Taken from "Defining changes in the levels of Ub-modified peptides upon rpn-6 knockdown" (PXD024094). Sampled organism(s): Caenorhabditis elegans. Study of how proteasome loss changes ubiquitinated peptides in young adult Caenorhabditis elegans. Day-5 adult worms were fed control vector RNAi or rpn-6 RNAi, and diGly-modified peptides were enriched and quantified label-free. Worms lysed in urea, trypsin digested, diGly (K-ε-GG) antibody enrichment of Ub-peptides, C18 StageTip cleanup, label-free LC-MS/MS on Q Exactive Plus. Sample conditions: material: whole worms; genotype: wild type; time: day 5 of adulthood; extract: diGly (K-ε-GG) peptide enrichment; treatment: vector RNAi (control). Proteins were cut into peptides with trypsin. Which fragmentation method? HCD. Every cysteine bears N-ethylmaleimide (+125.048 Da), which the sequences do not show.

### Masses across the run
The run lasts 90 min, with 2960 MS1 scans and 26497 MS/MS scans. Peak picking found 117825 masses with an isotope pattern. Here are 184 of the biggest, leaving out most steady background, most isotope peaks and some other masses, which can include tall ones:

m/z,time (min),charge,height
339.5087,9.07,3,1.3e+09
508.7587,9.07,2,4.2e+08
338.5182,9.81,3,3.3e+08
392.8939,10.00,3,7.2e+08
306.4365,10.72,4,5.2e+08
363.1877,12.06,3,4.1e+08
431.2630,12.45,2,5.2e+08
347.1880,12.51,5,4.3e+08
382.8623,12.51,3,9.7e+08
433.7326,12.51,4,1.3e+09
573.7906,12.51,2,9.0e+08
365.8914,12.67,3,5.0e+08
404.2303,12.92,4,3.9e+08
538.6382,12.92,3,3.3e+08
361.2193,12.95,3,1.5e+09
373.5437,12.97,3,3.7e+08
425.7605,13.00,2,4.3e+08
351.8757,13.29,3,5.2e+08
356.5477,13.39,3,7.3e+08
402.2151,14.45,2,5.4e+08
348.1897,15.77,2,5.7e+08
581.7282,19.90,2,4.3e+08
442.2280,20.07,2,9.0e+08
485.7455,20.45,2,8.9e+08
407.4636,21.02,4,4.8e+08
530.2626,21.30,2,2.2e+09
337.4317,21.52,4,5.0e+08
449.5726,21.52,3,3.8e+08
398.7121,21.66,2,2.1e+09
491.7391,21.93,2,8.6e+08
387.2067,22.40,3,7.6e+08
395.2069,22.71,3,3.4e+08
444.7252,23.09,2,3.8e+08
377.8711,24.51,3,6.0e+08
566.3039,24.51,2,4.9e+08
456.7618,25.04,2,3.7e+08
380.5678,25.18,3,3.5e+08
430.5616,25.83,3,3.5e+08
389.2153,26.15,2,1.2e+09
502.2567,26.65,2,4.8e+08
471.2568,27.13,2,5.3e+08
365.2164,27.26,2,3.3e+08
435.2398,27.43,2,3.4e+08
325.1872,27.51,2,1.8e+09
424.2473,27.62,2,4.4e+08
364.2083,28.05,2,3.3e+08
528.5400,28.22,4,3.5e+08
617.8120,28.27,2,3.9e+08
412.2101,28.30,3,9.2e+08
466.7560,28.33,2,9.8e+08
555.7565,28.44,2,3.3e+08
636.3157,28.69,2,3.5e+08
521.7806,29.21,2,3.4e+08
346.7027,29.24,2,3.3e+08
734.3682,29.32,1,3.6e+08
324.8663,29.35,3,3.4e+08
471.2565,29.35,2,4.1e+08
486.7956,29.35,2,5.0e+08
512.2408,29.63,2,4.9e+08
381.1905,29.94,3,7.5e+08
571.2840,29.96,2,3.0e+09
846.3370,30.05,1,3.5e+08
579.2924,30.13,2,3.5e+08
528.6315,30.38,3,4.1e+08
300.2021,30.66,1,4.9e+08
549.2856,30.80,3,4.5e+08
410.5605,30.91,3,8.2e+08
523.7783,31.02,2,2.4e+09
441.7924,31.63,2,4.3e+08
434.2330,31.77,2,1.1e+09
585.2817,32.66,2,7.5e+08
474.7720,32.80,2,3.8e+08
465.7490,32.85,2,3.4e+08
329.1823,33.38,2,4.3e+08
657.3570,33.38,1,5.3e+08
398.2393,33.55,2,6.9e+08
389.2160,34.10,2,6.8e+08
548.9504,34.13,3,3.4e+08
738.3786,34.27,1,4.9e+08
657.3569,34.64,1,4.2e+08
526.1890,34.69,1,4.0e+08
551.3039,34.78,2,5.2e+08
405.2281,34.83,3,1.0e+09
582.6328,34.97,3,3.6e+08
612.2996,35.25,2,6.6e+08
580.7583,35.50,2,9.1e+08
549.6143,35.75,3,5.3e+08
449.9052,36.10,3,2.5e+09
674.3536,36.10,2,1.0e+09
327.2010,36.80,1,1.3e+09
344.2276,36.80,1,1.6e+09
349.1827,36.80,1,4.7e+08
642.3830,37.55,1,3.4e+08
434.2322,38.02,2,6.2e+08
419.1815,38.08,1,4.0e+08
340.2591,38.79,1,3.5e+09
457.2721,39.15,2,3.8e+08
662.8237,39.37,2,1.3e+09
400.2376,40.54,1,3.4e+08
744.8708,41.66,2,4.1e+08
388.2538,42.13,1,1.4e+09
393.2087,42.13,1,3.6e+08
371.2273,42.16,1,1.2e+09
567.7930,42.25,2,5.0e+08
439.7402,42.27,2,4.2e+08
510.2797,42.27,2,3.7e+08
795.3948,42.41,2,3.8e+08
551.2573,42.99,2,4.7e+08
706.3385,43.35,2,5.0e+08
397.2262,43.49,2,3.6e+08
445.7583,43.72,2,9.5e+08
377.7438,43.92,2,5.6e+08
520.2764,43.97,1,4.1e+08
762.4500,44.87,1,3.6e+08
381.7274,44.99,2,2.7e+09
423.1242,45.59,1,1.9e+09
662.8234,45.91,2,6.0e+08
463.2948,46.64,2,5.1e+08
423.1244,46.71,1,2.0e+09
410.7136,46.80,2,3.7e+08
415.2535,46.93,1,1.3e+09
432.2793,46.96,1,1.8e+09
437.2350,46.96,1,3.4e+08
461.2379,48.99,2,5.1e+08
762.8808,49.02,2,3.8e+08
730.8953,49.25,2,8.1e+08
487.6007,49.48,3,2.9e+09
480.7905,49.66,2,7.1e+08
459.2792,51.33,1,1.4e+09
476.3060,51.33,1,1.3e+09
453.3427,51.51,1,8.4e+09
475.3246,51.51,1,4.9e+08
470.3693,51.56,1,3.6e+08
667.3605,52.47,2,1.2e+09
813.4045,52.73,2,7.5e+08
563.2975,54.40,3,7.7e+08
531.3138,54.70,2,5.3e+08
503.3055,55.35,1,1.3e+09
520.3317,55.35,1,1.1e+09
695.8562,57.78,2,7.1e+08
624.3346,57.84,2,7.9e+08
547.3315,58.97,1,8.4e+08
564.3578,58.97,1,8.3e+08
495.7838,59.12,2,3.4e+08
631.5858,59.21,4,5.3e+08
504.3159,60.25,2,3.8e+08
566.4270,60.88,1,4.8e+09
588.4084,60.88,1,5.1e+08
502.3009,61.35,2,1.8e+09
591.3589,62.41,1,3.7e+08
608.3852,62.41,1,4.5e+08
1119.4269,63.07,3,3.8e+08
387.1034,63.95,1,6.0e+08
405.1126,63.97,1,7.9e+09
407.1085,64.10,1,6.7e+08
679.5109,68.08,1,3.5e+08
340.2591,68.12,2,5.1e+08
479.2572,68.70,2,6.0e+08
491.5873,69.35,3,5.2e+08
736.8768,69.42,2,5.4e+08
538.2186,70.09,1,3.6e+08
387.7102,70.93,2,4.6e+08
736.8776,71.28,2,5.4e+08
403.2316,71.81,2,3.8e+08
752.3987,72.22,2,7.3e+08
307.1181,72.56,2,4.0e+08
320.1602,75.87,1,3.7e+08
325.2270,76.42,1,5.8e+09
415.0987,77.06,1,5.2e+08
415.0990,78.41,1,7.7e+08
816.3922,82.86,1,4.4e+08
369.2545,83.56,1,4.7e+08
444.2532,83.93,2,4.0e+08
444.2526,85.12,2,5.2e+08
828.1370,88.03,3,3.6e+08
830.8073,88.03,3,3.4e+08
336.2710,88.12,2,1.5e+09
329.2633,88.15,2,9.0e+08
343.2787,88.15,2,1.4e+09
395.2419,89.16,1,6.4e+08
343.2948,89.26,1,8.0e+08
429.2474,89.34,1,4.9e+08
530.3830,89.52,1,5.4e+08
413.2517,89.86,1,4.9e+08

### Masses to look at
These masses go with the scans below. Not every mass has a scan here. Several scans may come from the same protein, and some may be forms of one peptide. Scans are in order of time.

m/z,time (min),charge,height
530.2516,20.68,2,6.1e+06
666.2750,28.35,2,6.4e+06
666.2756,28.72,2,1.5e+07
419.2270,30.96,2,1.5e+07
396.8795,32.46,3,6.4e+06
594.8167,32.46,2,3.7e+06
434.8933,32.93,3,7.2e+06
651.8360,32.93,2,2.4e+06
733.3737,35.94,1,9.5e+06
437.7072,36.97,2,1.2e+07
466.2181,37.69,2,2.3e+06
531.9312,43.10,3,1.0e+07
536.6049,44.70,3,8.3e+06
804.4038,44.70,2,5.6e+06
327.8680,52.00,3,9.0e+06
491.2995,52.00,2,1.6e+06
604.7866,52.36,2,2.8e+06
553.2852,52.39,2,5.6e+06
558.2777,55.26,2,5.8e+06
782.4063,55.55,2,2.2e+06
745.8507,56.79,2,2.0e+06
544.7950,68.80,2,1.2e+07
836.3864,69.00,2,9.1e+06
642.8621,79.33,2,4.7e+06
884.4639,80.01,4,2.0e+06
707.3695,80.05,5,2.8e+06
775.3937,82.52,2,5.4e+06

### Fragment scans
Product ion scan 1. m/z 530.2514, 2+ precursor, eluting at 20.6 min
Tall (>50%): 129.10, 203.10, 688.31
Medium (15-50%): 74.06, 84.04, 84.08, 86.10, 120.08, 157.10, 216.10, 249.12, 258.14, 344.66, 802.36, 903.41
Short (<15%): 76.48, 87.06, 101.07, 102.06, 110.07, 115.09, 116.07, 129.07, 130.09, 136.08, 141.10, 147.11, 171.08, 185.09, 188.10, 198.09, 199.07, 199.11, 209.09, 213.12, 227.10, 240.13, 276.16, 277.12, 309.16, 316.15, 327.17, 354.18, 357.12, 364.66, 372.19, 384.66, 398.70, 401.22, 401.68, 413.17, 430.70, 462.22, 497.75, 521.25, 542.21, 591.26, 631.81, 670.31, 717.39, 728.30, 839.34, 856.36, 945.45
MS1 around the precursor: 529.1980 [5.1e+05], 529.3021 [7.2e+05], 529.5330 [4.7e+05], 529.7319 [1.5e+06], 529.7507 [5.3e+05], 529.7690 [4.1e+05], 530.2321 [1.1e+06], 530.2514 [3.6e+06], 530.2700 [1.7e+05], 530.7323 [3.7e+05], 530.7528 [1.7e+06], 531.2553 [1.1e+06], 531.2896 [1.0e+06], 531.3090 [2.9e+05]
Proposed peptides: {"GVTNPEGEEK": "very strong, 99%"}
From: Phosphoenolpyruvate carboxykinase [GTP] (pck-1, O44906)
Marked peaks: y6 = 688.31, a2 = 129.10, imm(K-NH3) = 84.08, b2 = 157.10, internal TN = 216.10, y8 = 903.41, b3 = 258.14, imm(T) = 74.06, y6 2+ = 344.66, y7 = 802.36, imm(E-H2O) = 84.04, y4 = 462.22, y1 = 147.11, b3-H2O = 240.13, b4-H2O = 354.18, imm(E) = 102.06, internal PE-CO = 199.11, internal PEGE = 413.17, y2 = 276.16, internal PEGEE = 542.21, internal TN-H2O = 198.09, internal TN-CO = 188.10, internal PE = 227.10, b4 = 372.19, y1-NH3 = 130.09, parent-H2O 2+ = 521.25, internal PE-H2O = 209.09, imm(N) = 87.06, y6-H2O = 670.31, y7 2+ = 401.68, y5 = 591.26

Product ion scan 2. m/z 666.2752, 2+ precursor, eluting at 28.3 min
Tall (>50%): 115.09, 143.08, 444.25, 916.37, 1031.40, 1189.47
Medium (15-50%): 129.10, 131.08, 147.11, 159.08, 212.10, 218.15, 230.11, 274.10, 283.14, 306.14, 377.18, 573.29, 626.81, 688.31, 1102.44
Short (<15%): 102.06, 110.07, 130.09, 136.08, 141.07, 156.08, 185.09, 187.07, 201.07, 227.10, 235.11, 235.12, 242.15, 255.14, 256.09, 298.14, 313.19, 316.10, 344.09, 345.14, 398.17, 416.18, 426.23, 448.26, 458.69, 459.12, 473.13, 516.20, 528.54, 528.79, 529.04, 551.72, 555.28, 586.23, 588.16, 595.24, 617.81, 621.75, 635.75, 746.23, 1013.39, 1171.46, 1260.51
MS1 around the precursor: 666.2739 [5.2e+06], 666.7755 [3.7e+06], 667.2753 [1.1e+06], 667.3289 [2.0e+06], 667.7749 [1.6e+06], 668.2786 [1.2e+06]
Proposed peptides: {"AASADCDEPEAK": "very strong, 99%"}
From: Acidic leucine-rich nuclear phosphoprotein 32-related protein 2 (T19H12.2, O01615)
Marked peaks: y8 = 1031.40, y4 = 444.25, b2 = 143.08, a2 = 115.09, y10 = 1189.47, y7 = 916.37, internal AS = 159.08, internal AS-CO = 131.08, b3-H2O = 212.10, y9 = 1102.44, b3 = 230.11, y2 = 218.15, y6 = 688.31, y5 = 573.29, internal SAD = 274.10, b4-H2O = 283.14, y1 = 147.11, y1-H2O = 129.10, y5-H2O = 555.28, internal PEA = 298.14, y8 2+ = 516.20, internal DC = 344.09, internal AD = 187.07, y7 2+ = 458.69, internal EP = 227.10, internal DC-CO = 316.10, y10-H2O 2+ = 586.23, internal SAD-H2O = 256.09, y1-NH3 = 130.09, y4-H2O = 426.23, b5-H2O = 398.17, internal AS-H2O = 141.07, y10-H2O = 1171.46, internal DCDE = 588.16, y10 2+ = 595.24, imm(E) = 102.06, internal ASAD = 345.14, internal CDE = 473.13, internal DCD = 459.12, b5 = 416.18, y9 2+ = 551.72, y8-H2O = 1013.39, y11-H2O 2+ = 621.75, y11 = 1260.51

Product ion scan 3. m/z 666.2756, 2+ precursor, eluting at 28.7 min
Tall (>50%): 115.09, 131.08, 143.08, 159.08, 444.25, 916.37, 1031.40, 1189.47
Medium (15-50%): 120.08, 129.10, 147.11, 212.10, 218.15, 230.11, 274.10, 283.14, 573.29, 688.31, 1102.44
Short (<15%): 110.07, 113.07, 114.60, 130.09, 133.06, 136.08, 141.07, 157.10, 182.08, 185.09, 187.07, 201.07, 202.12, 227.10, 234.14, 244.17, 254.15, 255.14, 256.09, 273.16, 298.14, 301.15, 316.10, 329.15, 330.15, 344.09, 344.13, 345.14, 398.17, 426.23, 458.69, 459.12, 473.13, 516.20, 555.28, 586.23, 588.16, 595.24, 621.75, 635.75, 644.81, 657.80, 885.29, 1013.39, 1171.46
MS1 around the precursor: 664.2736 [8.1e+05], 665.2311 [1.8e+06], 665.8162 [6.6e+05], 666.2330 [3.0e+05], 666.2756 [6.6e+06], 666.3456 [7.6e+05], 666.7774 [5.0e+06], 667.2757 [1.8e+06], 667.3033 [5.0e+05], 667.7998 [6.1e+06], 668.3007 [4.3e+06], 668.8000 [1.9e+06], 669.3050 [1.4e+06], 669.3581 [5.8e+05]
The same precursor as scan 2 and at about the same time. Recurring here: scan 2's y6, y7, y7 2+, y8, y8 2+, y9, y10 and y10 2+.
Proposed peptides: {"AASADCDEPEAK": "very strong, 99%"}
From: Acidic leucine-rich nuclear phosphoprotein 32-related protein 2 (T19H12.2, O01615)
Marked peaks: y8 = 1031.40, y4 = 444.25, b2 = 143.08, a2 = 115.09, internal AS = 159.08, y7 = 916.37, y10 = 1189.47, internal AS-CO = 131.08, y9 = 1102.44, b3-H2O = 212.10, b3 = 230.11, y6 = 688.31, y2 = 218.15, internal SAD = 274.10, y5 = 573.29, b4-H2O = 283.14, y1-H2O = 129.10, y1 = 147.11, y5-H2O = 555.28, internal PEA = 298.14, internal DC-CO = 316.10, internal DC = 344.09, internal SAD-H2O = 256.09, internal EP = 227.10, internal AD = 187.07, y7 2+ = 458.69, y1-NH3 = 130.09, internal AS-H2O = 141.07, y10-H2O 2+ = 586.23, b5-H2O = 398.17, y10-H2O = 1171.46, internal DCD = 459.12, y8 2+ = 516.20, y4-H2O = 426.23, y10 2+ = 595.24, internal DCDE = 588.16, y8-H2O = 1013.39, y11-H2O 2+ = 621.75, a3 = 202.12, internal CDE = 473.13, b4 = 301.15, a4 = 273.16

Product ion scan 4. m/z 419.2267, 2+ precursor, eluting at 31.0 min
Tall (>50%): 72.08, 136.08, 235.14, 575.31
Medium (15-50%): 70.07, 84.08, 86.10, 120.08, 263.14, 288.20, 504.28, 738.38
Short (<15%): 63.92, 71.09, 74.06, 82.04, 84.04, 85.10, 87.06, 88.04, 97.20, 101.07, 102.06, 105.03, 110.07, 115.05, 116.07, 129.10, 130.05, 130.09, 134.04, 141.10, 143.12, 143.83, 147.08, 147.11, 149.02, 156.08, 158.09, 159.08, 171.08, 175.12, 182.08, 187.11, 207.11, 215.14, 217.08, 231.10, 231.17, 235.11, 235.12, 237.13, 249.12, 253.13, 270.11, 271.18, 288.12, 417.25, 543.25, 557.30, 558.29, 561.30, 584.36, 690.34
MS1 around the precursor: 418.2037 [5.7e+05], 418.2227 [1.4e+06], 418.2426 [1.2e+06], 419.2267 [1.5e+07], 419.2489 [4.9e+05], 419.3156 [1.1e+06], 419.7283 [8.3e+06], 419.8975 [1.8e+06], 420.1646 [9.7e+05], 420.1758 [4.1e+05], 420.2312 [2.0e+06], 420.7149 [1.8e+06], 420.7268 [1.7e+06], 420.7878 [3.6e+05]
Proposed peptides: {"VYASELR": "very strong, 99%"}
From: Acidic leucine-rich nuclear phosphoprotein 32-related protein 2 (T19H12.2, O01615)
Marked peaks: y5 = 575.31, imm(V) = 72.08, imm(Y) = 136.08, a2 = 235.14, y6 = 738.38, imm(L/I) = 86.10, y4 = 504.28, y2 = 288.20, b2 = 263.14, y1 = 175.12, imm(E) = 102.06, imm(E-H2O) = 84.04, internal YA-CO = 207.11, y2-NH3 = 271.18, internal YA = 235.11, y5-H2O = 557.30, y1-NH3 = 158.09, internal ASE = 288.12, y5-NH3 = 558.29, y3 = 417.25, internal ASE-H2O = 270.11, internal SE = 217.08, internal AS = 159.08

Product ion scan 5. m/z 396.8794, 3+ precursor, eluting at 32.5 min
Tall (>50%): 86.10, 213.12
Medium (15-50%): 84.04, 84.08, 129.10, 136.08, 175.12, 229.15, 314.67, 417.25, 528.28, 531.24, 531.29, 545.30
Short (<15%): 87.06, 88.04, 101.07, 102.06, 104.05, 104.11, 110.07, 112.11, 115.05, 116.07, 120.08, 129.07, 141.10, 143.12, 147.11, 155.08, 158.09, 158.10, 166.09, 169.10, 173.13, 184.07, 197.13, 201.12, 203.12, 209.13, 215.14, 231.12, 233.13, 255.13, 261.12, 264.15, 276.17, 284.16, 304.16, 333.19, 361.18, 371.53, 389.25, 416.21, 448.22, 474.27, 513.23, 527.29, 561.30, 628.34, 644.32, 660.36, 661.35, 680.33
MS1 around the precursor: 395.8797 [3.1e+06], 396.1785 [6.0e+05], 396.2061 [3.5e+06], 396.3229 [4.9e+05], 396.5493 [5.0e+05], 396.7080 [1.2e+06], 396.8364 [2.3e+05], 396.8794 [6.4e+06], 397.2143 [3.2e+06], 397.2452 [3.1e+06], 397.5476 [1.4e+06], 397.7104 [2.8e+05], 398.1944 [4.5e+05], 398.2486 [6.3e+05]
Proposed peptides: {"KGETDLQLER": "very strong, 99%"}
From: Tubulin beta-2 chain (tbb-2, P52275)
Marked peaks: imm(L/I) = 86.10, b5 = 531.24, y3 = 417.25, y1 = 175.12, imm(K-NH3) = 84.08, imm(E-H2O) = 84.04, y4-NH3 = 528.28, y4 = 545.30, y2 = 304.16, imm(Q) = 101.07, b6 = 644.32, imm(D) = 88.04, imm(E) = 102.06, b5-H2O = 513.23, y3 2+ = 209.13, y4-H2O 2+ = 264.15, b4 = 416.21, b2-NH3 = 169.10, y1-NH3 = 158.09, y4-H2O = 527.29

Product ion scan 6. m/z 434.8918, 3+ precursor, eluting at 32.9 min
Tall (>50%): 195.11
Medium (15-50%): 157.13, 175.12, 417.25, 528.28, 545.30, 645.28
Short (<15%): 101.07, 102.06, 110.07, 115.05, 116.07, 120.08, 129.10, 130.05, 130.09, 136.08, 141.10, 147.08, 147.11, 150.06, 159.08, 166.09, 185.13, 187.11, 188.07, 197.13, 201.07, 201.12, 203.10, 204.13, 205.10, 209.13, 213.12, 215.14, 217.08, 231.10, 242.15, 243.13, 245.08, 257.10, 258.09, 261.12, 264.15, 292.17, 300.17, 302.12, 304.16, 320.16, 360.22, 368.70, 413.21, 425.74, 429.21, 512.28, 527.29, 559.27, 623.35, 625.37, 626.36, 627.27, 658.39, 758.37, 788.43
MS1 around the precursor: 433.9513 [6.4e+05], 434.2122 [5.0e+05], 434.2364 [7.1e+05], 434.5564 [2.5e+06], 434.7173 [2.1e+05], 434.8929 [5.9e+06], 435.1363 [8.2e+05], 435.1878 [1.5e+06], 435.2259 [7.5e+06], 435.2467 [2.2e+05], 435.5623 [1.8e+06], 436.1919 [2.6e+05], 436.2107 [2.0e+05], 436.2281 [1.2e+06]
Relative to scan 5, this peptide measures about 114.04 Da heavier. The peaks in common include scan 5's y1, y2, y3, y3 2+ and y4. Moved by the same mass: that scan's b5 to 645.28, b6 to 758.37.
Proposed peptides: {"K(gg)GETDLQLER": "very strong, 99%"}
From: Tubulin beta-2 chain (tbb-2, P52275)
Marked peaks: y3 = 417.25, b5 = 645.28, y4 = 545.30, y1 = 175.12, y4-NH3 = 528.28, imm(Q) = 101.07, y2 = 304.16, imm(E) = 102.06, b3 = 429.21, b6 = 758.37, b2 = 300.17, y4-H2O 2+ = 264.15, b5-H2O = 627.27, y3 2+ = 209.13, y4-H2O = 527.29, y5 = 658.39

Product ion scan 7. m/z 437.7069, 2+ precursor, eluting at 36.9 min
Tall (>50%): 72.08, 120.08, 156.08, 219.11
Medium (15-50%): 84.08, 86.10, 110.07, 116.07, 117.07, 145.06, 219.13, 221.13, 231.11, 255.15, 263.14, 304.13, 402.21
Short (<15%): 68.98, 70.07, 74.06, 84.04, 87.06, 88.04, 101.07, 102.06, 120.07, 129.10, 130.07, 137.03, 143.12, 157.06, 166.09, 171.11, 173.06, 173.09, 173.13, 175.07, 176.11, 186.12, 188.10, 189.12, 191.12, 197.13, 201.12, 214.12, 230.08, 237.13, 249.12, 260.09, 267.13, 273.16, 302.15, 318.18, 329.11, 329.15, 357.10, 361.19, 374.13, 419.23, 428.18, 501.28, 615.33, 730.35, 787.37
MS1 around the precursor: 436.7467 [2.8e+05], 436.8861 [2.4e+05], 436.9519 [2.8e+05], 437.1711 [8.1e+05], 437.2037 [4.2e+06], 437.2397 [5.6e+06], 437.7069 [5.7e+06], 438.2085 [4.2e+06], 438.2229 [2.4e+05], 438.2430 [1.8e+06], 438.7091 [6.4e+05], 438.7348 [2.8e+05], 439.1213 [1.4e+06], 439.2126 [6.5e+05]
Proposed peptides: {"SGDNVFVH": "very strong, 99%"}
From: Acetyl-CoA hydrolase (acer-1, Q18599)
Marked peaks: imm(F) = 120.08, y1 = 156.08, imm(V) = 72.08, b2 = 145.06, y3 = 402.21, imm(H) = 110.07, a2 = 117.07, y2 = 255.15, b3 = 260.09, y4 = 501.28, imm(D) = 88.04, internal DNV = 329.15, y5 = 615.33, imm(N) = 87.06, internal DN = 230.08, b4-NH3 = 357.10, y6 = 730.35, y2-H2O = 237.13, internal NVF = 361.19, y7 = 787.37, b4 = 374.13, internal NV = 214.12, internal NV-CO = 186.12, internal GD = 173.06

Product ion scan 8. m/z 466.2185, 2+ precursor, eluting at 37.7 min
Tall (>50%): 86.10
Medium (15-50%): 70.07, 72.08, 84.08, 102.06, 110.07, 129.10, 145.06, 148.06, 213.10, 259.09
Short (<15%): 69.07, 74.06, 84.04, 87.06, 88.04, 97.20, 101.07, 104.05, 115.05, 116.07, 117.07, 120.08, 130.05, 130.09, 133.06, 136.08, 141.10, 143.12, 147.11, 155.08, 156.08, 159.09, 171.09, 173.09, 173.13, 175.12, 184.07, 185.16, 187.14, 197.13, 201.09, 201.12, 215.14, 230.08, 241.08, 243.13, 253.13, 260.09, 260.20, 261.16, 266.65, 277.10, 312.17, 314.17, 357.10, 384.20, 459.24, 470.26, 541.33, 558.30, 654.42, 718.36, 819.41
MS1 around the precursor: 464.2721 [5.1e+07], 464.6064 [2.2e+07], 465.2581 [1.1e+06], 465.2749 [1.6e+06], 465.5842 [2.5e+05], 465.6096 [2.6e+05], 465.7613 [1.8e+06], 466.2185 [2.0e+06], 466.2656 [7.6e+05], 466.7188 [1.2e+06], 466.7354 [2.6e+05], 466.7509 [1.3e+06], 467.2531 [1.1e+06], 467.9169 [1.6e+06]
Compared with scan 7, this peptide measures about 57.02 Da heavier. The peaks in common include that scan's b2 and b3. Moved by the same mass: scan 7's y1 to 213.10 (y2 here), y2 to 312.17 (y3 here), y3 to 459.24 (y4 here), y4 to 558.30 (y5 here).
Proposed peptides: {"SGDNVFVHG": "very strong, 99%"}
From: Acetyl-CoA hydrolase (acer-1, Q18599)
Marked peaks: imm(V) = 72.08, y2 = 213.10, b2 = 145.06, imm(H) = 110.07, imm(F) = 120.08, y4 = 459.24, a2 = 117.07, imm(N) = 87.06, y3 = 312.17, imm(D) = 88.04, b3 = 260.09, internal FVH = 384.20, y5 = 558.30, b4-NH3 = 357.10

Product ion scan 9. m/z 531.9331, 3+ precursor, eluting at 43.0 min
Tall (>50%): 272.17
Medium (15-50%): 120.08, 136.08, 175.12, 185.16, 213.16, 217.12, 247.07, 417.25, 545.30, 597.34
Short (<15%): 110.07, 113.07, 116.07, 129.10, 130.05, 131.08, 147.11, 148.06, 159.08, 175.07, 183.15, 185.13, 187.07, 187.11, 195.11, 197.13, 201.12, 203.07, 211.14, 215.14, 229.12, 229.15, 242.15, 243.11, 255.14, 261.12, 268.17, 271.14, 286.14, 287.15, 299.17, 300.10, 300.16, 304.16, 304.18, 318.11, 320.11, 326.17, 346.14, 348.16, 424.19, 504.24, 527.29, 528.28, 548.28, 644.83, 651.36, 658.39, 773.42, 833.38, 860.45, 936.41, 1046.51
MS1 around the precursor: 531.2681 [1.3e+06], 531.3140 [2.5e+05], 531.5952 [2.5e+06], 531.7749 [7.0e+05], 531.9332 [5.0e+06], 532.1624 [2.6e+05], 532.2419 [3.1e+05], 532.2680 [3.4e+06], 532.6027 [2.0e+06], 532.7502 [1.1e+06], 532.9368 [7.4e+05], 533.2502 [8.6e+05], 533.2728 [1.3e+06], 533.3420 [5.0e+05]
Proposed peptides: {"GTFK(gg)GESDLQLER": "very strong, 99%"}
From: a variant or close relative of Tubulin beta-2 chain (tbb-2, P52275)
Marked peaks: y3 = 417.25, y4 = 545.30, imm(F) = 120.08, y1 = 175.12, b2 = 159.08, y5 = 658.39, y9 = 1046.51, a2 = 131.08, y7 = 860.45, y2 = 304.16, y4-NH3 = 528.28, y6 = 773.42, b8 = 936.41, y4-H2O = 527.29, y10 2+ = 644.83, b4 = 548.28

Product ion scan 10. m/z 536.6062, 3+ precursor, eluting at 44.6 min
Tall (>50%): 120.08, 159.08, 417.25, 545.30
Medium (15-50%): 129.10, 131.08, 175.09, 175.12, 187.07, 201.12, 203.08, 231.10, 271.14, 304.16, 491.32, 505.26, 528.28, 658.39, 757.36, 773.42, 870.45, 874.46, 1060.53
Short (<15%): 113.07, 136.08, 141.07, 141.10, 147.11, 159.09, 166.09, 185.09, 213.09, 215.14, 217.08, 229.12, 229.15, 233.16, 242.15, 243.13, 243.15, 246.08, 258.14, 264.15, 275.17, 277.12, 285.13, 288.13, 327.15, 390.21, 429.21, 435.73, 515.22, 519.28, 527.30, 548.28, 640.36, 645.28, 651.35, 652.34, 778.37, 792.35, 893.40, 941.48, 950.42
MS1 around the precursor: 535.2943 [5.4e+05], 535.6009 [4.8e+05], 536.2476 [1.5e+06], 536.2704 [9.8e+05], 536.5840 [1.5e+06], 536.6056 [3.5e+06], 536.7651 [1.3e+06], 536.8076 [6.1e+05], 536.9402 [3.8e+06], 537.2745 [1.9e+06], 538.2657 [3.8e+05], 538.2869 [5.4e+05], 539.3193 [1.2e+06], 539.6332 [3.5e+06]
Compared with scan 6, this peptide measures about 305.14 Da heavier. Shared peaks include that scan's y1, y2, y3, y4 and y5. Shifted by that mass: that scan's b5 to 950.42 (b8 here).
Proposed peptides: {"GTFK(gg)GETDLQLER": "very strong, 99%"}
From: Tubulin beta-2 chain (tbb-2, P52275)
Marked peaks: y3 = 417.25, y4 = 545.30, b2 = 159.08, imm(F) = 120.08, y5 = 658.39, y1 = 175.12, y4-NH3 = 528.28, a2 = 131.08, y9 = 1060.53, y2 = 304.16, internal GE = 187.07, internal ET = 231.10, y6 = 773.42, y7 = 874.46, internal DL-CO = 201.12, b8 = 950.42, internal FK(gg) = 390.21, b2-H2O = 141.07, b4 = 548.28, internal LE = 243.13, b3-H2O = 288.13, internal TD = 217.08, y4-H2O 2+ = 264.15, internal LE-CO = 215.14, internal LQ = 242.15, internal ET-H2O = 213.09, internal DL = 229.12, internal K(gg)GE = 429.21

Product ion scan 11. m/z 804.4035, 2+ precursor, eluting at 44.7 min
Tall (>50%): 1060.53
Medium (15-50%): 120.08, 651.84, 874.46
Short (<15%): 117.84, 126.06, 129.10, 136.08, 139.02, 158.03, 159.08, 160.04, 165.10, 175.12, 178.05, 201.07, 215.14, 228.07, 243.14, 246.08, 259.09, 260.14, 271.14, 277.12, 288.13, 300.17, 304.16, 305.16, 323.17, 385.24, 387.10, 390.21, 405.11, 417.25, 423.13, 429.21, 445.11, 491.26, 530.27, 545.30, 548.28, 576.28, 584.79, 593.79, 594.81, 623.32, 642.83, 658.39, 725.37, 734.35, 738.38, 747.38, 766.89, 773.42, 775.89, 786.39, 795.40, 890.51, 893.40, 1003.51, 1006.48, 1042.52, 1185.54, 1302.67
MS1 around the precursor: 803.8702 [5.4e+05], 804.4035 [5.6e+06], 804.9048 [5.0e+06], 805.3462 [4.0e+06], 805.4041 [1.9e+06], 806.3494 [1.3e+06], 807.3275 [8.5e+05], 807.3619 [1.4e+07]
The same neutral mass as scan 10, at another charge and at about the same time. Shared peaks include that scan's y1, y2, y3, y4, y5, y6, y7 and y9.
Proposed peptides: {"GTFK(gg)GETDLQLER": "very strong, 99%"}
From: Tubulin beta-2 chain (tbb-2, P52275)
Marked peaks: y9 = 1060.53, imm(F) = 120.08, y7 = 874.46, y10 2+ = 651.84, y5 = 658.39, y8 = 1003.51, y11 2+ = 725.37, y1 = 175.12, parent-H2O 2+ = 795.40, y10 = 1302.67, b4 = 548.28, y3 = 417.25, y6 = 773.42, y4 = 545.30, b3-H2O = 288.13, y2 = 304.16, b4-H2O = 530.27, internal FK(gg) = 390.21, internal TFK(gg) = 491.26, y9-H2O = 1042.52, internal K(gg)GE = 429.21, internal K(gg)G = 300.17, y12 2+ = 775.89, y12-H2O 2+ = 766.89, y10-H2O 2+ = 642.83, b2 = 159.08, b6 = 734.35, internal FK(gg)GE = 576.28

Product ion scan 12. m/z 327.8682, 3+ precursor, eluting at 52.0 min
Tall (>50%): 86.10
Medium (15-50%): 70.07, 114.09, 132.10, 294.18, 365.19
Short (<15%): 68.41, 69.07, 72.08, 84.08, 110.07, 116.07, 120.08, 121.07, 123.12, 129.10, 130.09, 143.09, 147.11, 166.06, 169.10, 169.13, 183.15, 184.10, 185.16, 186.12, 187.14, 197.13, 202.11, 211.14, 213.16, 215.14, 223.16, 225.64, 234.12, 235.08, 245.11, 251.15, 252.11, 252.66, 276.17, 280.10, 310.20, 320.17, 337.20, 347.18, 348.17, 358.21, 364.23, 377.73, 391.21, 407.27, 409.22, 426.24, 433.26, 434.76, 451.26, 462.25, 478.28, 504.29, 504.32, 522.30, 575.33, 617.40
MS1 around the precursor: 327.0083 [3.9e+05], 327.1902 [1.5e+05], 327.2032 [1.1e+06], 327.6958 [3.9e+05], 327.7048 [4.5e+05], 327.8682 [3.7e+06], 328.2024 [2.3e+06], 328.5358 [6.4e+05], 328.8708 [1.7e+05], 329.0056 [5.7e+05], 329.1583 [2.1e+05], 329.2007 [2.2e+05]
Proposed peptides: {"LNHIPIFK": "very strong, 99%"}
From: Phosphoenolpyruvate carboxykinase [GTP] (pck-1, O44906)
Marked peaks: imm(L/I) = 86.10, imm(P) = 70.07, b3 = 365.19, y2 = 294.18, imm(H) = 110.07, imm(K-NH3) = 84.08, internal HI = 251.15, y1-H2O = 129.10, y1 = 147.11, imm(F) = 120.08, internal NH = 252.11, internal IP = 211.14, y4 = 504.32, y4 2+ = 252.66, y1-NH3 = 130.09, internal IP-CO = 183.15, b3-H2O = 347.18, b3-NH3 = 348.17, y7 2+ = 434.76, y3 = 407.27, internal HI-CO = 223.16, y6 2+ = 377.73, y5 = 617.40, b4 = 478.28, y2-H2O = 276.17, y7-NH3 2+ = 426.24, internal NHIP = 462.25, internal PIF = 358.21, a3 = 337.20, b5 = 575.33

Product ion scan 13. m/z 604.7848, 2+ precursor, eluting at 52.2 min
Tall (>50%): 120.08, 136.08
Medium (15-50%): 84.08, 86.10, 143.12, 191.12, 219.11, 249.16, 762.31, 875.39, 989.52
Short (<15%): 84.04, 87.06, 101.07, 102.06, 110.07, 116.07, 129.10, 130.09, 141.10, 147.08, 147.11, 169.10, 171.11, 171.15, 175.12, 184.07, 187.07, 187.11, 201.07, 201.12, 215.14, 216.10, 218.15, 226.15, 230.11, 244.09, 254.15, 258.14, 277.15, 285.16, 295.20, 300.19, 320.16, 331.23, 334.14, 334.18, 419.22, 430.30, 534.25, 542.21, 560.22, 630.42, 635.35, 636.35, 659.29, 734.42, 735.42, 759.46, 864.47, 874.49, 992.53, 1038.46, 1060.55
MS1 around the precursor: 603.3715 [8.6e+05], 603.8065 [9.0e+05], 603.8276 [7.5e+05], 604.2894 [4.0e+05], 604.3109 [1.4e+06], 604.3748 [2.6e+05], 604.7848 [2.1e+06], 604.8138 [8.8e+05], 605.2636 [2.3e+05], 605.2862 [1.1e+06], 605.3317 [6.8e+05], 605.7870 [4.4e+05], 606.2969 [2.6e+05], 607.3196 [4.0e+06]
Proposed peptides: {"GIYICDGSQK": "very strong, 99%"}
From: Phosphoenolpyruvate carboxykinase [GTP] (pck-1, O44906)
Marked peaks: imm(Y) = 136.08, a2 = 143.12, imm(L/I) = 86.10, y6 = 762.31, imm(K-NH3) = 84.08, y7 = 875.39, b2 = 171.11, y8 = 1038.46, y1-H2O = 129.10, imm(Q) = 101.07, y1 = 147.11, b3 = 334.18, y4 = 419.22, imm(Q-NH3) = 84.04, y5 = 534.25, y1-NH3 = 130.09, y2-NH3 = 258.14

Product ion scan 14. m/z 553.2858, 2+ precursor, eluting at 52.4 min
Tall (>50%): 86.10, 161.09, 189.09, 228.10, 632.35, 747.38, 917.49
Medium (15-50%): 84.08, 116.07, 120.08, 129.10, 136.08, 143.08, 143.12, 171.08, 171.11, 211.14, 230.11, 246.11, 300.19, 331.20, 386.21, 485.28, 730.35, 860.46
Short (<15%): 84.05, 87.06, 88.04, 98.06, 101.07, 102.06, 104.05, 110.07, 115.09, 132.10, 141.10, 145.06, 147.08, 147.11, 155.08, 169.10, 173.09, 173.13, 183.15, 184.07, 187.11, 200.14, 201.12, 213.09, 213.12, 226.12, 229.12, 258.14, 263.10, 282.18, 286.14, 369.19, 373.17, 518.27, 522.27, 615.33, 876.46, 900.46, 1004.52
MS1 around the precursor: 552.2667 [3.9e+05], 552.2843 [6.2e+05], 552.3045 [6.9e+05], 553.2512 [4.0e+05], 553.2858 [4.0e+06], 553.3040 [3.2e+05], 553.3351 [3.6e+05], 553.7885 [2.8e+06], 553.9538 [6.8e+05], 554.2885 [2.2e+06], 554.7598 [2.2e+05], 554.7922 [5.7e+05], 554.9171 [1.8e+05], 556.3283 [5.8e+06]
Proposed peptides: {"TSGLDFVRPN": "very strong, 99%"}
From: Uncharacterized protein ZK1320.3 (ZK1320.3, Q09365)
Marked peaks: imm(L/I) = 86.10, y6 = 747.38, a2 = 161.09, y8 = 917.49, b3-H2O = 228.10, b2 = 189.09, y5 = 632.35, b3 = 246.11, y4 = 485.28, y2 = 230.11, imm(F) = 120.08, internal GL-CO = 143.12, y3 = 386.21, b2-H2O = 171.08, internal GL = 171.11, y7 = 860.46, y6-NH3 = 730.35, internal LD-CO = 201.12, internal SGL = 258.14, y8-NH3 = 900.46, internal SG = 145.06, y9 = 1004.52, internal GLD = 286.14, y5-NH3 = 615.33, internal SGLD = 373.17, b8 = 876.46, internal LD = 229.12, y3-NH3 = 369.19, internal DFVR = 518.27, imm(N) = 87.06, imm(D) = 88.04, y2-NH3 = 213.09, internal DF = 263.10

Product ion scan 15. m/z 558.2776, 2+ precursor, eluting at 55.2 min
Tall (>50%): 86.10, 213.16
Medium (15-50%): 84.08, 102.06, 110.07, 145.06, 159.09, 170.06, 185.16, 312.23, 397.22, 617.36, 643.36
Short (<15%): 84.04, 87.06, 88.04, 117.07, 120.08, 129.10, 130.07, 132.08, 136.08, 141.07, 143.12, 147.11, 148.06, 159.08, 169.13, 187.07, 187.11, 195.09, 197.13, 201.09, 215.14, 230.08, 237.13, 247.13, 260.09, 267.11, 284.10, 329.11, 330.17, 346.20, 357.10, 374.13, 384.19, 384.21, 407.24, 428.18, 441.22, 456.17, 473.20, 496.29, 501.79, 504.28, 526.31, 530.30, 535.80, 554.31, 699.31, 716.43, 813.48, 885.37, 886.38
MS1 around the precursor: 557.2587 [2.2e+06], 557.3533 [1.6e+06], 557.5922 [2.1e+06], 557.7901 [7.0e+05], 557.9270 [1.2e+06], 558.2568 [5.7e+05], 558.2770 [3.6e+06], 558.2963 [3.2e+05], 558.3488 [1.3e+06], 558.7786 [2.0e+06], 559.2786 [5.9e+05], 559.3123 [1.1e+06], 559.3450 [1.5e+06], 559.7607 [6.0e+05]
Relative to scan 8, the neutral mass is about 184.12 Da heavier. The peaks in common include scan 8's b2 and b3. Moved by the same mass: scan 8's y2 to 397.22 (y4 here), y3 to 496.29 (y5 here), y4 to 643.36 (y6 here).
Proposed peptides: {"SGDNVFVHGIA": "very strong, 99%"}
From: Acetyl-CoA hydrolase (acer-1, Q18599)
Marked peaks: imm(L/I) = 86.10, imm(H) = 110.07, y4 = 397.22, y6 = 643.36, b2 = 145.06, b4-NH3 = 357.10, imm(F) = 120.08, b3 = 260.09, b4 = 374.13, a2 = 117.07, imm(N) = 87.06, internal FVHG = 441.22, b5-NH3 = 456.17, b5 = 473.20, internal FVH = 384.21, y5 = 496.29, imm(D) = 88.04

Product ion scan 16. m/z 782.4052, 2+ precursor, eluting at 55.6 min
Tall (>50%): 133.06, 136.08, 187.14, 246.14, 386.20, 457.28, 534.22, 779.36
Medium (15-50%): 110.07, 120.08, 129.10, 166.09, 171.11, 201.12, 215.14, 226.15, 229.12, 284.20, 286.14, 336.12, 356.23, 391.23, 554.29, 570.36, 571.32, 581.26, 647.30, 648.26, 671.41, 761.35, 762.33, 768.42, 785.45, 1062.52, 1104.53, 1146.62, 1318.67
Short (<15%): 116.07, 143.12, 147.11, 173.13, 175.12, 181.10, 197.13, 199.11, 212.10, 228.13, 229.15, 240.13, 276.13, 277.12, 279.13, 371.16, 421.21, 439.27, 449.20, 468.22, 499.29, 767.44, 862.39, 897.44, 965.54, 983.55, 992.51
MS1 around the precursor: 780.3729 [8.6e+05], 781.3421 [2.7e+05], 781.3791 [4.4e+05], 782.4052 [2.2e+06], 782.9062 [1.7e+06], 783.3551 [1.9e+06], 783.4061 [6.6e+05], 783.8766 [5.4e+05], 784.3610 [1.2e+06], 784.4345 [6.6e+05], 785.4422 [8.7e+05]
Proposed peptides: {"TLK(gg)LTNPTYGDLN": "very strong, 99%"}
From: Tubulin beta-2 chain (tbb-2, P52275)
Marked peaks: a2 = 187.14, y1 = 133.06, y7 = 779.36, b3 = 457.28, imm(Y) = 136.08, internal PTYGD = 534.22, y2 = 246.14, internal YGD = 336.12, b6 = 785.45, b2 = 215.14, y2-NH3 = 229.12, internal K(gg)LTN = 571.32, y5 = 581.26, b11 = 1318.67, internal LK(gg) = 356.23, b4 = 570.36, b5 = 671.41, internal GDL = 286.14, internal PTYGDL = 647.30, internal PT-CO = 171.11, y7-H2O = 761.35, b6-NH3 = 768.42, y7-NH3 = 762.33, b9 = 1146.62, b8 = 983.55, b2-H2O = 197.13, y2-H2O = 228.13, b8-H2O = 965.54, internal YGDL = 449.20, b6-H2O = 767.44, internal PT = 199.11, b3-H2O = 439.27, internal PT-H2O = 181.10, internal NP = 212.10

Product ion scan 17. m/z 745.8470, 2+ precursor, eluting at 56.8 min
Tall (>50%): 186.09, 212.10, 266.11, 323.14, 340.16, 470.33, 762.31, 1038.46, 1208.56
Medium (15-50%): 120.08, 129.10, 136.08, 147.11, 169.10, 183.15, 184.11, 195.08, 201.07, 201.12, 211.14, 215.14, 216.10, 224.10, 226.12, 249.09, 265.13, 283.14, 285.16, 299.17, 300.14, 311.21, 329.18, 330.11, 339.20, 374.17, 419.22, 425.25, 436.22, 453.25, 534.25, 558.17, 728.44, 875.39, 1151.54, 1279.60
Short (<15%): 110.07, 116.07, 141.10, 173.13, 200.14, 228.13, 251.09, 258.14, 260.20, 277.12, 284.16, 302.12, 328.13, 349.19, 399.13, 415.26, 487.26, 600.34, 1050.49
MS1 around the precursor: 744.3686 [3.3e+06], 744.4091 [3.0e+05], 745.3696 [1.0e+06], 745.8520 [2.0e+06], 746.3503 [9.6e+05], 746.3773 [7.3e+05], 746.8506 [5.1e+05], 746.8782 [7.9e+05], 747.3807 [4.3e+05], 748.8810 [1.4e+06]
Compared with scan 13, the neutral mass is about 282.12 Da heavier. The peaks in common include scan 13's y1, y4, y5, y6, y7 and y8. Shifted by that mass: that scan's b2 to 453.25 (b5 here).
Proposed peptides: {"NPAGIYICDGSQK": "strong, 90%"}
From: Phosphoenolpyruvate carboxykinase [GTP] (pck-1, O44906)
Marked peaks: y8 = 1038.46, b2 = 212.10, y10 = 1208.56, b3-NH3 = 266.11, b4 = 340.16, y6 = 762.31, b4-NH3 = 323.14, y7 = 875.39, imm(Y) = 136.08, y1-H2O = 129.10, y4 = 419.22, b2-NH3 = 195.08, b3 = 283.14, b3-H2O = 265.13, internal PAG = 226.12, internal SQ = 216.10, y11 = 1279.60, a2 = 184.11, y9 = 1151.54, y1 = 147.11, a5 = 425.25, internal PAGI = 339.20, y5 = 534.25, b5 = 453.25, internal PA = 169.10, b5-NH3 = 436.22, internal PA-CO = 141.10, y2-NH3 = 258.14

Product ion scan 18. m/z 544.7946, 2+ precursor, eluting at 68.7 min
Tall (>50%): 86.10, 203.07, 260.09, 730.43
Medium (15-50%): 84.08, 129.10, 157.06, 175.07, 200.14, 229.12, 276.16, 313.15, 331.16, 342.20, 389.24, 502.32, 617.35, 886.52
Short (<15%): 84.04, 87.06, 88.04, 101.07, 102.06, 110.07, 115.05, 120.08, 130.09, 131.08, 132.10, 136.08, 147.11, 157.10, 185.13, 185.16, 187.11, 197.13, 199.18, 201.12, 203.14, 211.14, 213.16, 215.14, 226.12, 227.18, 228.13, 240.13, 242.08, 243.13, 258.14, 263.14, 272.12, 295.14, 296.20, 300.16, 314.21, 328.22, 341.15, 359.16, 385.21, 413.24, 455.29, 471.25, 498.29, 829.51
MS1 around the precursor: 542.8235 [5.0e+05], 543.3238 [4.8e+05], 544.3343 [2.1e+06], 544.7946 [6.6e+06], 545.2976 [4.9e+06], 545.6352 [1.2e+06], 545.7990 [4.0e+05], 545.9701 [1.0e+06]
Proposed peptides: {"SDGVLDLIEK": "very strong, 99%"}
From: Acetyl-CoA hydrolase (acer-1, Q18599)
Marked peaks: imm(L/I) = 86.10, y6 = 730.43, b3 = 260.09, b2 = 203.07, a2 = 175.07, y8 = 886.52, internal LDL = 342.20, y1-H2O = 129.10, y5 = 617.35, internal LD = 229.12, a4 = 331.16, y2 = 276.16, y4 = 502.32, imm(K-NH3) = 84.08, y3 = 389.24, y2-H2O = 258.14, y1 = 147.11, internal LD-CO = 201.12, imm(D) = 88.04, b4 = 359.16, internal DGVL = 385.21, internal GV = 157.10, internal IE-CO = 215.14, y7 = 829.51, internal IE = 243.13, internal LI-CO = 199.18, internal VL-CO = 185.16, b3-H2O = 242.08, internal VL = 213.16, b4-H2O = 341.15, imm(E) = 102.06, y1-NH3 = 130.09, imm(E-H2O) = 84.04, internal LDLI = 455.29, internal LI = 227.18, internal DLIE = 471.25, internal DGV = 272.12

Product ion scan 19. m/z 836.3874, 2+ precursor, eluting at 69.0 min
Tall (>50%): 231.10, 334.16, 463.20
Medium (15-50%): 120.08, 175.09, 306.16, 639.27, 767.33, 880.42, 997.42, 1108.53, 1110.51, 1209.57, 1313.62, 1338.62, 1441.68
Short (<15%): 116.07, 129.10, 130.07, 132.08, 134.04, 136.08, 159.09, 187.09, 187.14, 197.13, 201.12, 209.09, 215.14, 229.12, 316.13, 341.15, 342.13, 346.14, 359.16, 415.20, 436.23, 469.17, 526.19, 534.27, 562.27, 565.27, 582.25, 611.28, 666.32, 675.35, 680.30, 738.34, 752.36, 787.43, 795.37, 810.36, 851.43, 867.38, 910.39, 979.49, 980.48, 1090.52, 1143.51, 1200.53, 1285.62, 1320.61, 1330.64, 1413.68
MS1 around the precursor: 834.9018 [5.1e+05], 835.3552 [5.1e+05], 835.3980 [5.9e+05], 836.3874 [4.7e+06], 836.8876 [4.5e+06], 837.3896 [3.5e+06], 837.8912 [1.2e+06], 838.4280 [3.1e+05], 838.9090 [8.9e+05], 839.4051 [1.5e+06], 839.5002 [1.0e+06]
Proposed peptides: {"FWEVISDEHGIQPD": "very strong, 99%"}
From: Tubulin beta-2 chain (tbb-2, P52275)
Marked peaks: y2 = 231.10, b2 = 334.16, b3 = 463.20, a2 = 306.16, imm(F) = 120.08, b12 = 1441.68, y10 = 1110.51, y12 = 1338.62, y9 = 997.42, b11 = 1313.62, y11 = 1209.57, b4 = 562.27, b10 = 1200.53, y3-H2O = 341.15, internal WE = 316.13, imm(W) = 159.09, internal HGIQ = 436.23, y6 = 666.32, internal WEV = 415.20, y1 = 134.04, a11 = 1285.62, internal IS = 201.12, y12-H2O = 1320.61, a4 = 534.27, internal EV = 229.12, b9 = 1143.51, y3-NH3 = 342.13, a12 = 1413.68, y8 = 910.39, y7 = 795.37, internal SDEH = 469.17, y3 = 359.16, b5 = 675.35

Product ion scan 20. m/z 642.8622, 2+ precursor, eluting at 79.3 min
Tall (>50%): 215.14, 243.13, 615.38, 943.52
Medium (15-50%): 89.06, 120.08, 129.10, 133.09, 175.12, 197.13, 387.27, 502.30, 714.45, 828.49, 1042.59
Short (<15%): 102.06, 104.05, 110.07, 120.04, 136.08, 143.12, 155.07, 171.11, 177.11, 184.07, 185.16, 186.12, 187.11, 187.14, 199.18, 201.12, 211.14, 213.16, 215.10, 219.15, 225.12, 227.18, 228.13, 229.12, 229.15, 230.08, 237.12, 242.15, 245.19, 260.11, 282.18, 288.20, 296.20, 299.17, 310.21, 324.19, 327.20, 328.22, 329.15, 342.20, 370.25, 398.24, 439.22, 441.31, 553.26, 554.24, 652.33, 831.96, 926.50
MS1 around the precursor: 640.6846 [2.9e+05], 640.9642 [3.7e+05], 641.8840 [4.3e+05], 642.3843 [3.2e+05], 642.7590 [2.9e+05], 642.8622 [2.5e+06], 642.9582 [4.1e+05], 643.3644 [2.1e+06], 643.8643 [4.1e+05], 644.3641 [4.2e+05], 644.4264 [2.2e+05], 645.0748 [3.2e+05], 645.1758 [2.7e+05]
Proposed peptides: {"ELVDNVLDVIR": "very strong, 99%"}
From: Tubulin beta-2 chain (tbb-2, P52275)
Marked peaks: a2 = 215.14, y8 = 943.52, y5 = 615.38, b2 = 243.13, y9 = 1042.59, y7 = 828.49, y4 = 502.30, y3 = 387.27, y6 = 714.45, y1 = 175.12, b2-H2O = 225.12, internal VDN = 329.15, a1 = 102.06, b3-H2O = 324.19, internal VD = 215.10, y2 = 288.20, internal DN = 230.08, b6-H2O = 652.33, y8-NH3 = 926.50, internal LD-CO = 201.12, internal LV = 213.16, internal LV-CO = 185.16, y3-NH3 = 370.25, internal VD-CO = 187.11, internal LD = 229.12, b4-H2O = 439.22, internal NVL = 327.20, b5-H2O = 553.26, b3 = 342.20, b5-NH3 = 554.24

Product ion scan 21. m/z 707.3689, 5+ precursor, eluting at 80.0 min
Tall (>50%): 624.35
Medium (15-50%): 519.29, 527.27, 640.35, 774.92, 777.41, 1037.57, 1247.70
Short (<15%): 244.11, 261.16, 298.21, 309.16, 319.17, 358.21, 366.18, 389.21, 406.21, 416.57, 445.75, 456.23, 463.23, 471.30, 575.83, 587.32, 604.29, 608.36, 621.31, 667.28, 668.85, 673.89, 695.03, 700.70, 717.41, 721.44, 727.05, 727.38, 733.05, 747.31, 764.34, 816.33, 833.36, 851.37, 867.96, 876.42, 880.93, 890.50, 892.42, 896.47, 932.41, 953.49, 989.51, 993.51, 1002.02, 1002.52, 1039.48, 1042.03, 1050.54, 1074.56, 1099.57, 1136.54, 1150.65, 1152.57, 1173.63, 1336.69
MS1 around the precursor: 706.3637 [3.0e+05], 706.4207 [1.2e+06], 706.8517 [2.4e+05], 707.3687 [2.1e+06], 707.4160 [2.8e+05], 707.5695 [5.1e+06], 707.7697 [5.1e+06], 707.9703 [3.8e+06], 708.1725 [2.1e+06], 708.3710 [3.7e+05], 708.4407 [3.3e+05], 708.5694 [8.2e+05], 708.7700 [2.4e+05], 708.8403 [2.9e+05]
Proposed peptides: {"ALLFDNNTGKVYPPPNGWDSVPIFIHLAHGSR": "very strong, 99%"}
From: AMPK1_CBM domain-containing protein (CELE_F46H5.7, H2L049)
Marked peaks: y11 2+ = 624.35, y7 = 777.41, y11 = 1247.70, y14 2+ = 774.92, y5 = 527.27, y6 = 640.35, y9 2+ = 519.29, y9 = 1037.57, b12 = 1336.69, b3 = 298.21, y8 = 890.50, y13 2+ = 717.41, y18 2+ iso1 = 1002.52, internal PIF = 358.21, y20 3+ = 733.05, b11 = 1173.63, internal PPPNG = 463.23, y4 = 456.23, y11 3+ = 416.57, y18 2+ = 1002.02, y19 2+ = 1050.54, y7 2+ = 389.21, y19 3+ = 700.70, internal PPPN = 406.21, y10 2+ = 575.83, y3 = 319.17, y12 2+ = 673.89, y16 2+ = 896.47, y19-NH3 2+ = 1042.03, y17 2+ = 953.49, internal PPNGWD = 667.28, b10 = 1074.56, internal LF = 261.16, y15 2+ = 867.96, b11 2+ = 587.32, internal PPN = 309.16, internal GW = 244.11, internal PIFIH = 608.36, internal PIFIHL = 721.44, y10 = 1150.65, internal PPNG = 366.18, b12 2+ = 668.85, y8 2+ = 445.75, internal PIFI = 471.30

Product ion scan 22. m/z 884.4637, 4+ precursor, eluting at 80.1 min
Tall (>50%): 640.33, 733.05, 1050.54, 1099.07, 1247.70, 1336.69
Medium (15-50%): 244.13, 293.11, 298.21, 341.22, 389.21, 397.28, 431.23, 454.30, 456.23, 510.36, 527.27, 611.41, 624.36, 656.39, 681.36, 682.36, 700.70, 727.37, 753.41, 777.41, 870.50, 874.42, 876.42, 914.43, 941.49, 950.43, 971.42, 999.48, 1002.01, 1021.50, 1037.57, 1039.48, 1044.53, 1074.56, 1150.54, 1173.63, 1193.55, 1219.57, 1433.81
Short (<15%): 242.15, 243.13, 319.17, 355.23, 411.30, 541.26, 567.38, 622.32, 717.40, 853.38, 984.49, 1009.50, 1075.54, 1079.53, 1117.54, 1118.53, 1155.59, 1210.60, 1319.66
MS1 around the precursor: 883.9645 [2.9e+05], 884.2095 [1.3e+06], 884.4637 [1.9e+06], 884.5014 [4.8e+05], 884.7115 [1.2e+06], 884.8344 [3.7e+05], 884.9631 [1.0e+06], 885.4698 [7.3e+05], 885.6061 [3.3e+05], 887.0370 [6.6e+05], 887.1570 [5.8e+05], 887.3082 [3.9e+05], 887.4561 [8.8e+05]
Proposed peptides: {"ALLFDNNTGKVYPPPNGWDSVPIFIHLAHGSR picked at isotope +2": "strong, 90%"}
From: AMPK1_CBM domain-containing protein (CELE_F46H5.7, H2L049)
Marked peaks: y11 = 1247.70, y19 2+ = 1050.54, y20 3+ = 733.05, y20 2+ = 1099.07, b12 = 1336.69, y19 3+ = 700.70, y11 2+ = 624.36, y7 = 777.41, b3 = 298.21, b11 = 1173.63, y18 2+ = 1002.01, y5 = 527.27, b10 = 1074.56, y4 = 456.23, y9 = 1037.57, y7 2+ = 389.21, y13 = 1433.81, b12-NH3 = 1319.66, y3 = 319.17, y13 2+ = 717.40, b18-NH3 2+ = 984.49

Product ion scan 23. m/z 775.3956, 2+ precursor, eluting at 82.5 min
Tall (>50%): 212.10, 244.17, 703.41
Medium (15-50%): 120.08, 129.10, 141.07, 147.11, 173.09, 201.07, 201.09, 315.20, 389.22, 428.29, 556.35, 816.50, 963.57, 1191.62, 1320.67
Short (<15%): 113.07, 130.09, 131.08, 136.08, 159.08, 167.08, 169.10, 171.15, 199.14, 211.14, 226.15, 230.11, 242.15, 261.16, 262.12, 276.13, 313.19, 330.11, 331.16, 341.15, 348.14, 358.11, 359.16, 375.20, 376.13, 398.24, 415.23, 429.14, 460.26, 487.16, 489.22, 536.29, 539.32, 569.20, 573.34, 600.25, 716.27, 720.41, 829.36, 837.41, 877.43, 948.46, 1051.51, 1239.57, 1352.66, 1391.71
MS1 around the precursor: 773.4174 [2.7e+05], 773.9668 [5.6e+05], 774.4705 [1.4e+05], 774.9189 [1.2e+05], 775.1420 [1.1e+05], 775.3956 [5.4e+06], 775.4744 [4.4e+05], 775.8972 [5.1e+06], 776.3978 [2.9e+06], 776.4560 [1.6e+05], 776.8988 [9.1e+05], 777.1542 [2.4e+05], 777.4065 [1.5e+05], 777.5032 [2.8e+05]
Proposed peptides: {"GTAECFLFQLAPK": "strong, 90%"}
From: MTOR-associated protein MEAK7 (eak-7, Q21342)
Marked peaks: y2 = 244.17, b3-H2O = 212.10, y6 = 703.41, y8 = 963.57, y9 = 1191.62, y3 = 315.20, y7 = 816.50, internal AE = 201.09, b2-H2O = 141.07, imm(F) = 120.08, y4 = 428.29, y1 = 147.11, internal LFQ = 389.22, internal TA = 173.09, y5 = 556.35, y10 = 1320.67, y1-H2O = 129.10, a2 = 131.08, b2 = 159.08, internal AEC = 429.14, internal CF-CO = 348.14, internal CF = 376.13, y2-H2O = 226.15, b3 = 230.11, internal CFL = 489.22, internal FQ = 276.13, b4-H2O = 341.15, b4 = 359.16, internal FQLA = 460.26, a4 = 331.16, y11 = 1391.71, internal EC = 358.11, y1-NH3 = 130.09, internal FL = 261.16, y5-NH3 = 539.32, b5-H2O = 569.20, internal QL = 242.15, internal EC-CO = 330.11, internal AP = 169.10, b6-H2O = 716.27, b7-H2O = 829.36, internal QLA = 313.19, internal FLFQ = 536.29

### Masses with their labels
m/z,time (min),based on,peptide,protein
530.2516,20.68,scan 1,GVTNPEGEEK,pck-1
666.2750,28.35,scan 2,AASADCDEPEAK,T19H12.2
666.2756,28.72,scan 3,AASADCDEPEAK,T19H12.2
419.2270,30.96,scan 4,VYASELR,T19H12.2
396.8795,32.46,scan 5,KGETDLQLER,tbb-2
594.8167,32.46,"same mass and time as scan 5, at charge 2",KGETDLQLER,tbb-2
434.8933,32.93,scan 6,K(gg)GETDLQLER,tbb-2
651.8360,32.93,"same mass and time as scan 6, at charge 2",K(gg)GETDLQLER,tbb-2
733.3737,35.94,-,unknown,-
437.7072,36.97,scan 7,SGDNVFVH,acer-1
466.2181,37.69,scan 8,SGDNVFVHG,acer-1
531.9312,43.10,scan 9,GTFK(gg)GESDLQLER,a variant or close relative of tbb-2
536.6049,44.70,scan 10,GTFK(gg)GETDLQLER,tbb-2
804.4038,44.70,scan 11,GTFK(gg)GETDLQLER,tbb-2
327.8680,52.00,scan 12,LNHIPIFK,pck-1
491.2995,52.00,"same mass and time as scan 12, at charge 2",LNHIPIFK,pck-1
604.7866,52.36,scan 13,GIYICDGSQK,pck-1
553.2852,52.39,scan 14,TSGLDFVRPN,ZK1320.3
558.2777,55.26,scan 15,SGDNVFVHGIA,acer-1
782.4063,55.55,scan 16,TLK(gg)LTNPTYGDLN,tbb-2
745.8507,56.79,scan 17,NPAGIYICDGSQK,pck-1
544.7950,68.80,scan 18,SDGVLDLIEK,acer-1
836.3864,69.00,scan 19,FWEVISDEHGIQPD,tbb-2
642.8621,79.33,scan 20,ELVDNVLDVIR,tbb-2
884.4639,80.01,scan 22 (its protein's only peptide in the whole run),ALLFDNNTGKVYPPPNGWDSVPIFIHLAHGSR picked at isotope +2,AMPK1_CBM domain-containing protein (H2L049) (rests on one peptide)
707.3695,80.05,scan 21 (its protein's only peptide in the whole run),ALLFDNNTGKVYPPPNGWDSVPIFIHLAHGSR,AMPK1_CBM domain-containing protein (H2L049) (rests on one peptide)
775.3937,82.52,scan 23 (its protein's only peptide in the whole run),GTAECFLFQLAPK,eak-7 (rests on one peptide)

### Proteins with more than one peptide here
- Scans 1, 12, 13 and 17: 4 peptides of Phosphoenolpyruvate carboxykinase [GTP] (pck-1, O44906). These scans cover residues 27-34, 56-68 and 287-296 of its 651 residues.
- Scans 2, 3 and 4: 2 peptides of Acidic leucine-rich nuclear phosphoprotein 32-related protein 2 (T19H12.2, O01615). These scans cover residues 4-10 and 210-221 of its 225 residues.
- Scans 5, 6, 9, 10, 11, 16, 19 and 20: 6 peptides of Tubulin beta-2 chain (tbb-2, P52275) or of its close relatives.
- Scans 7, 8, 15 and 18: 4 peptides of Acetyl-CoA hydrolase (acer-1, Q18599). These scans cover residues 52-62 and 275-284 of its 471 residues.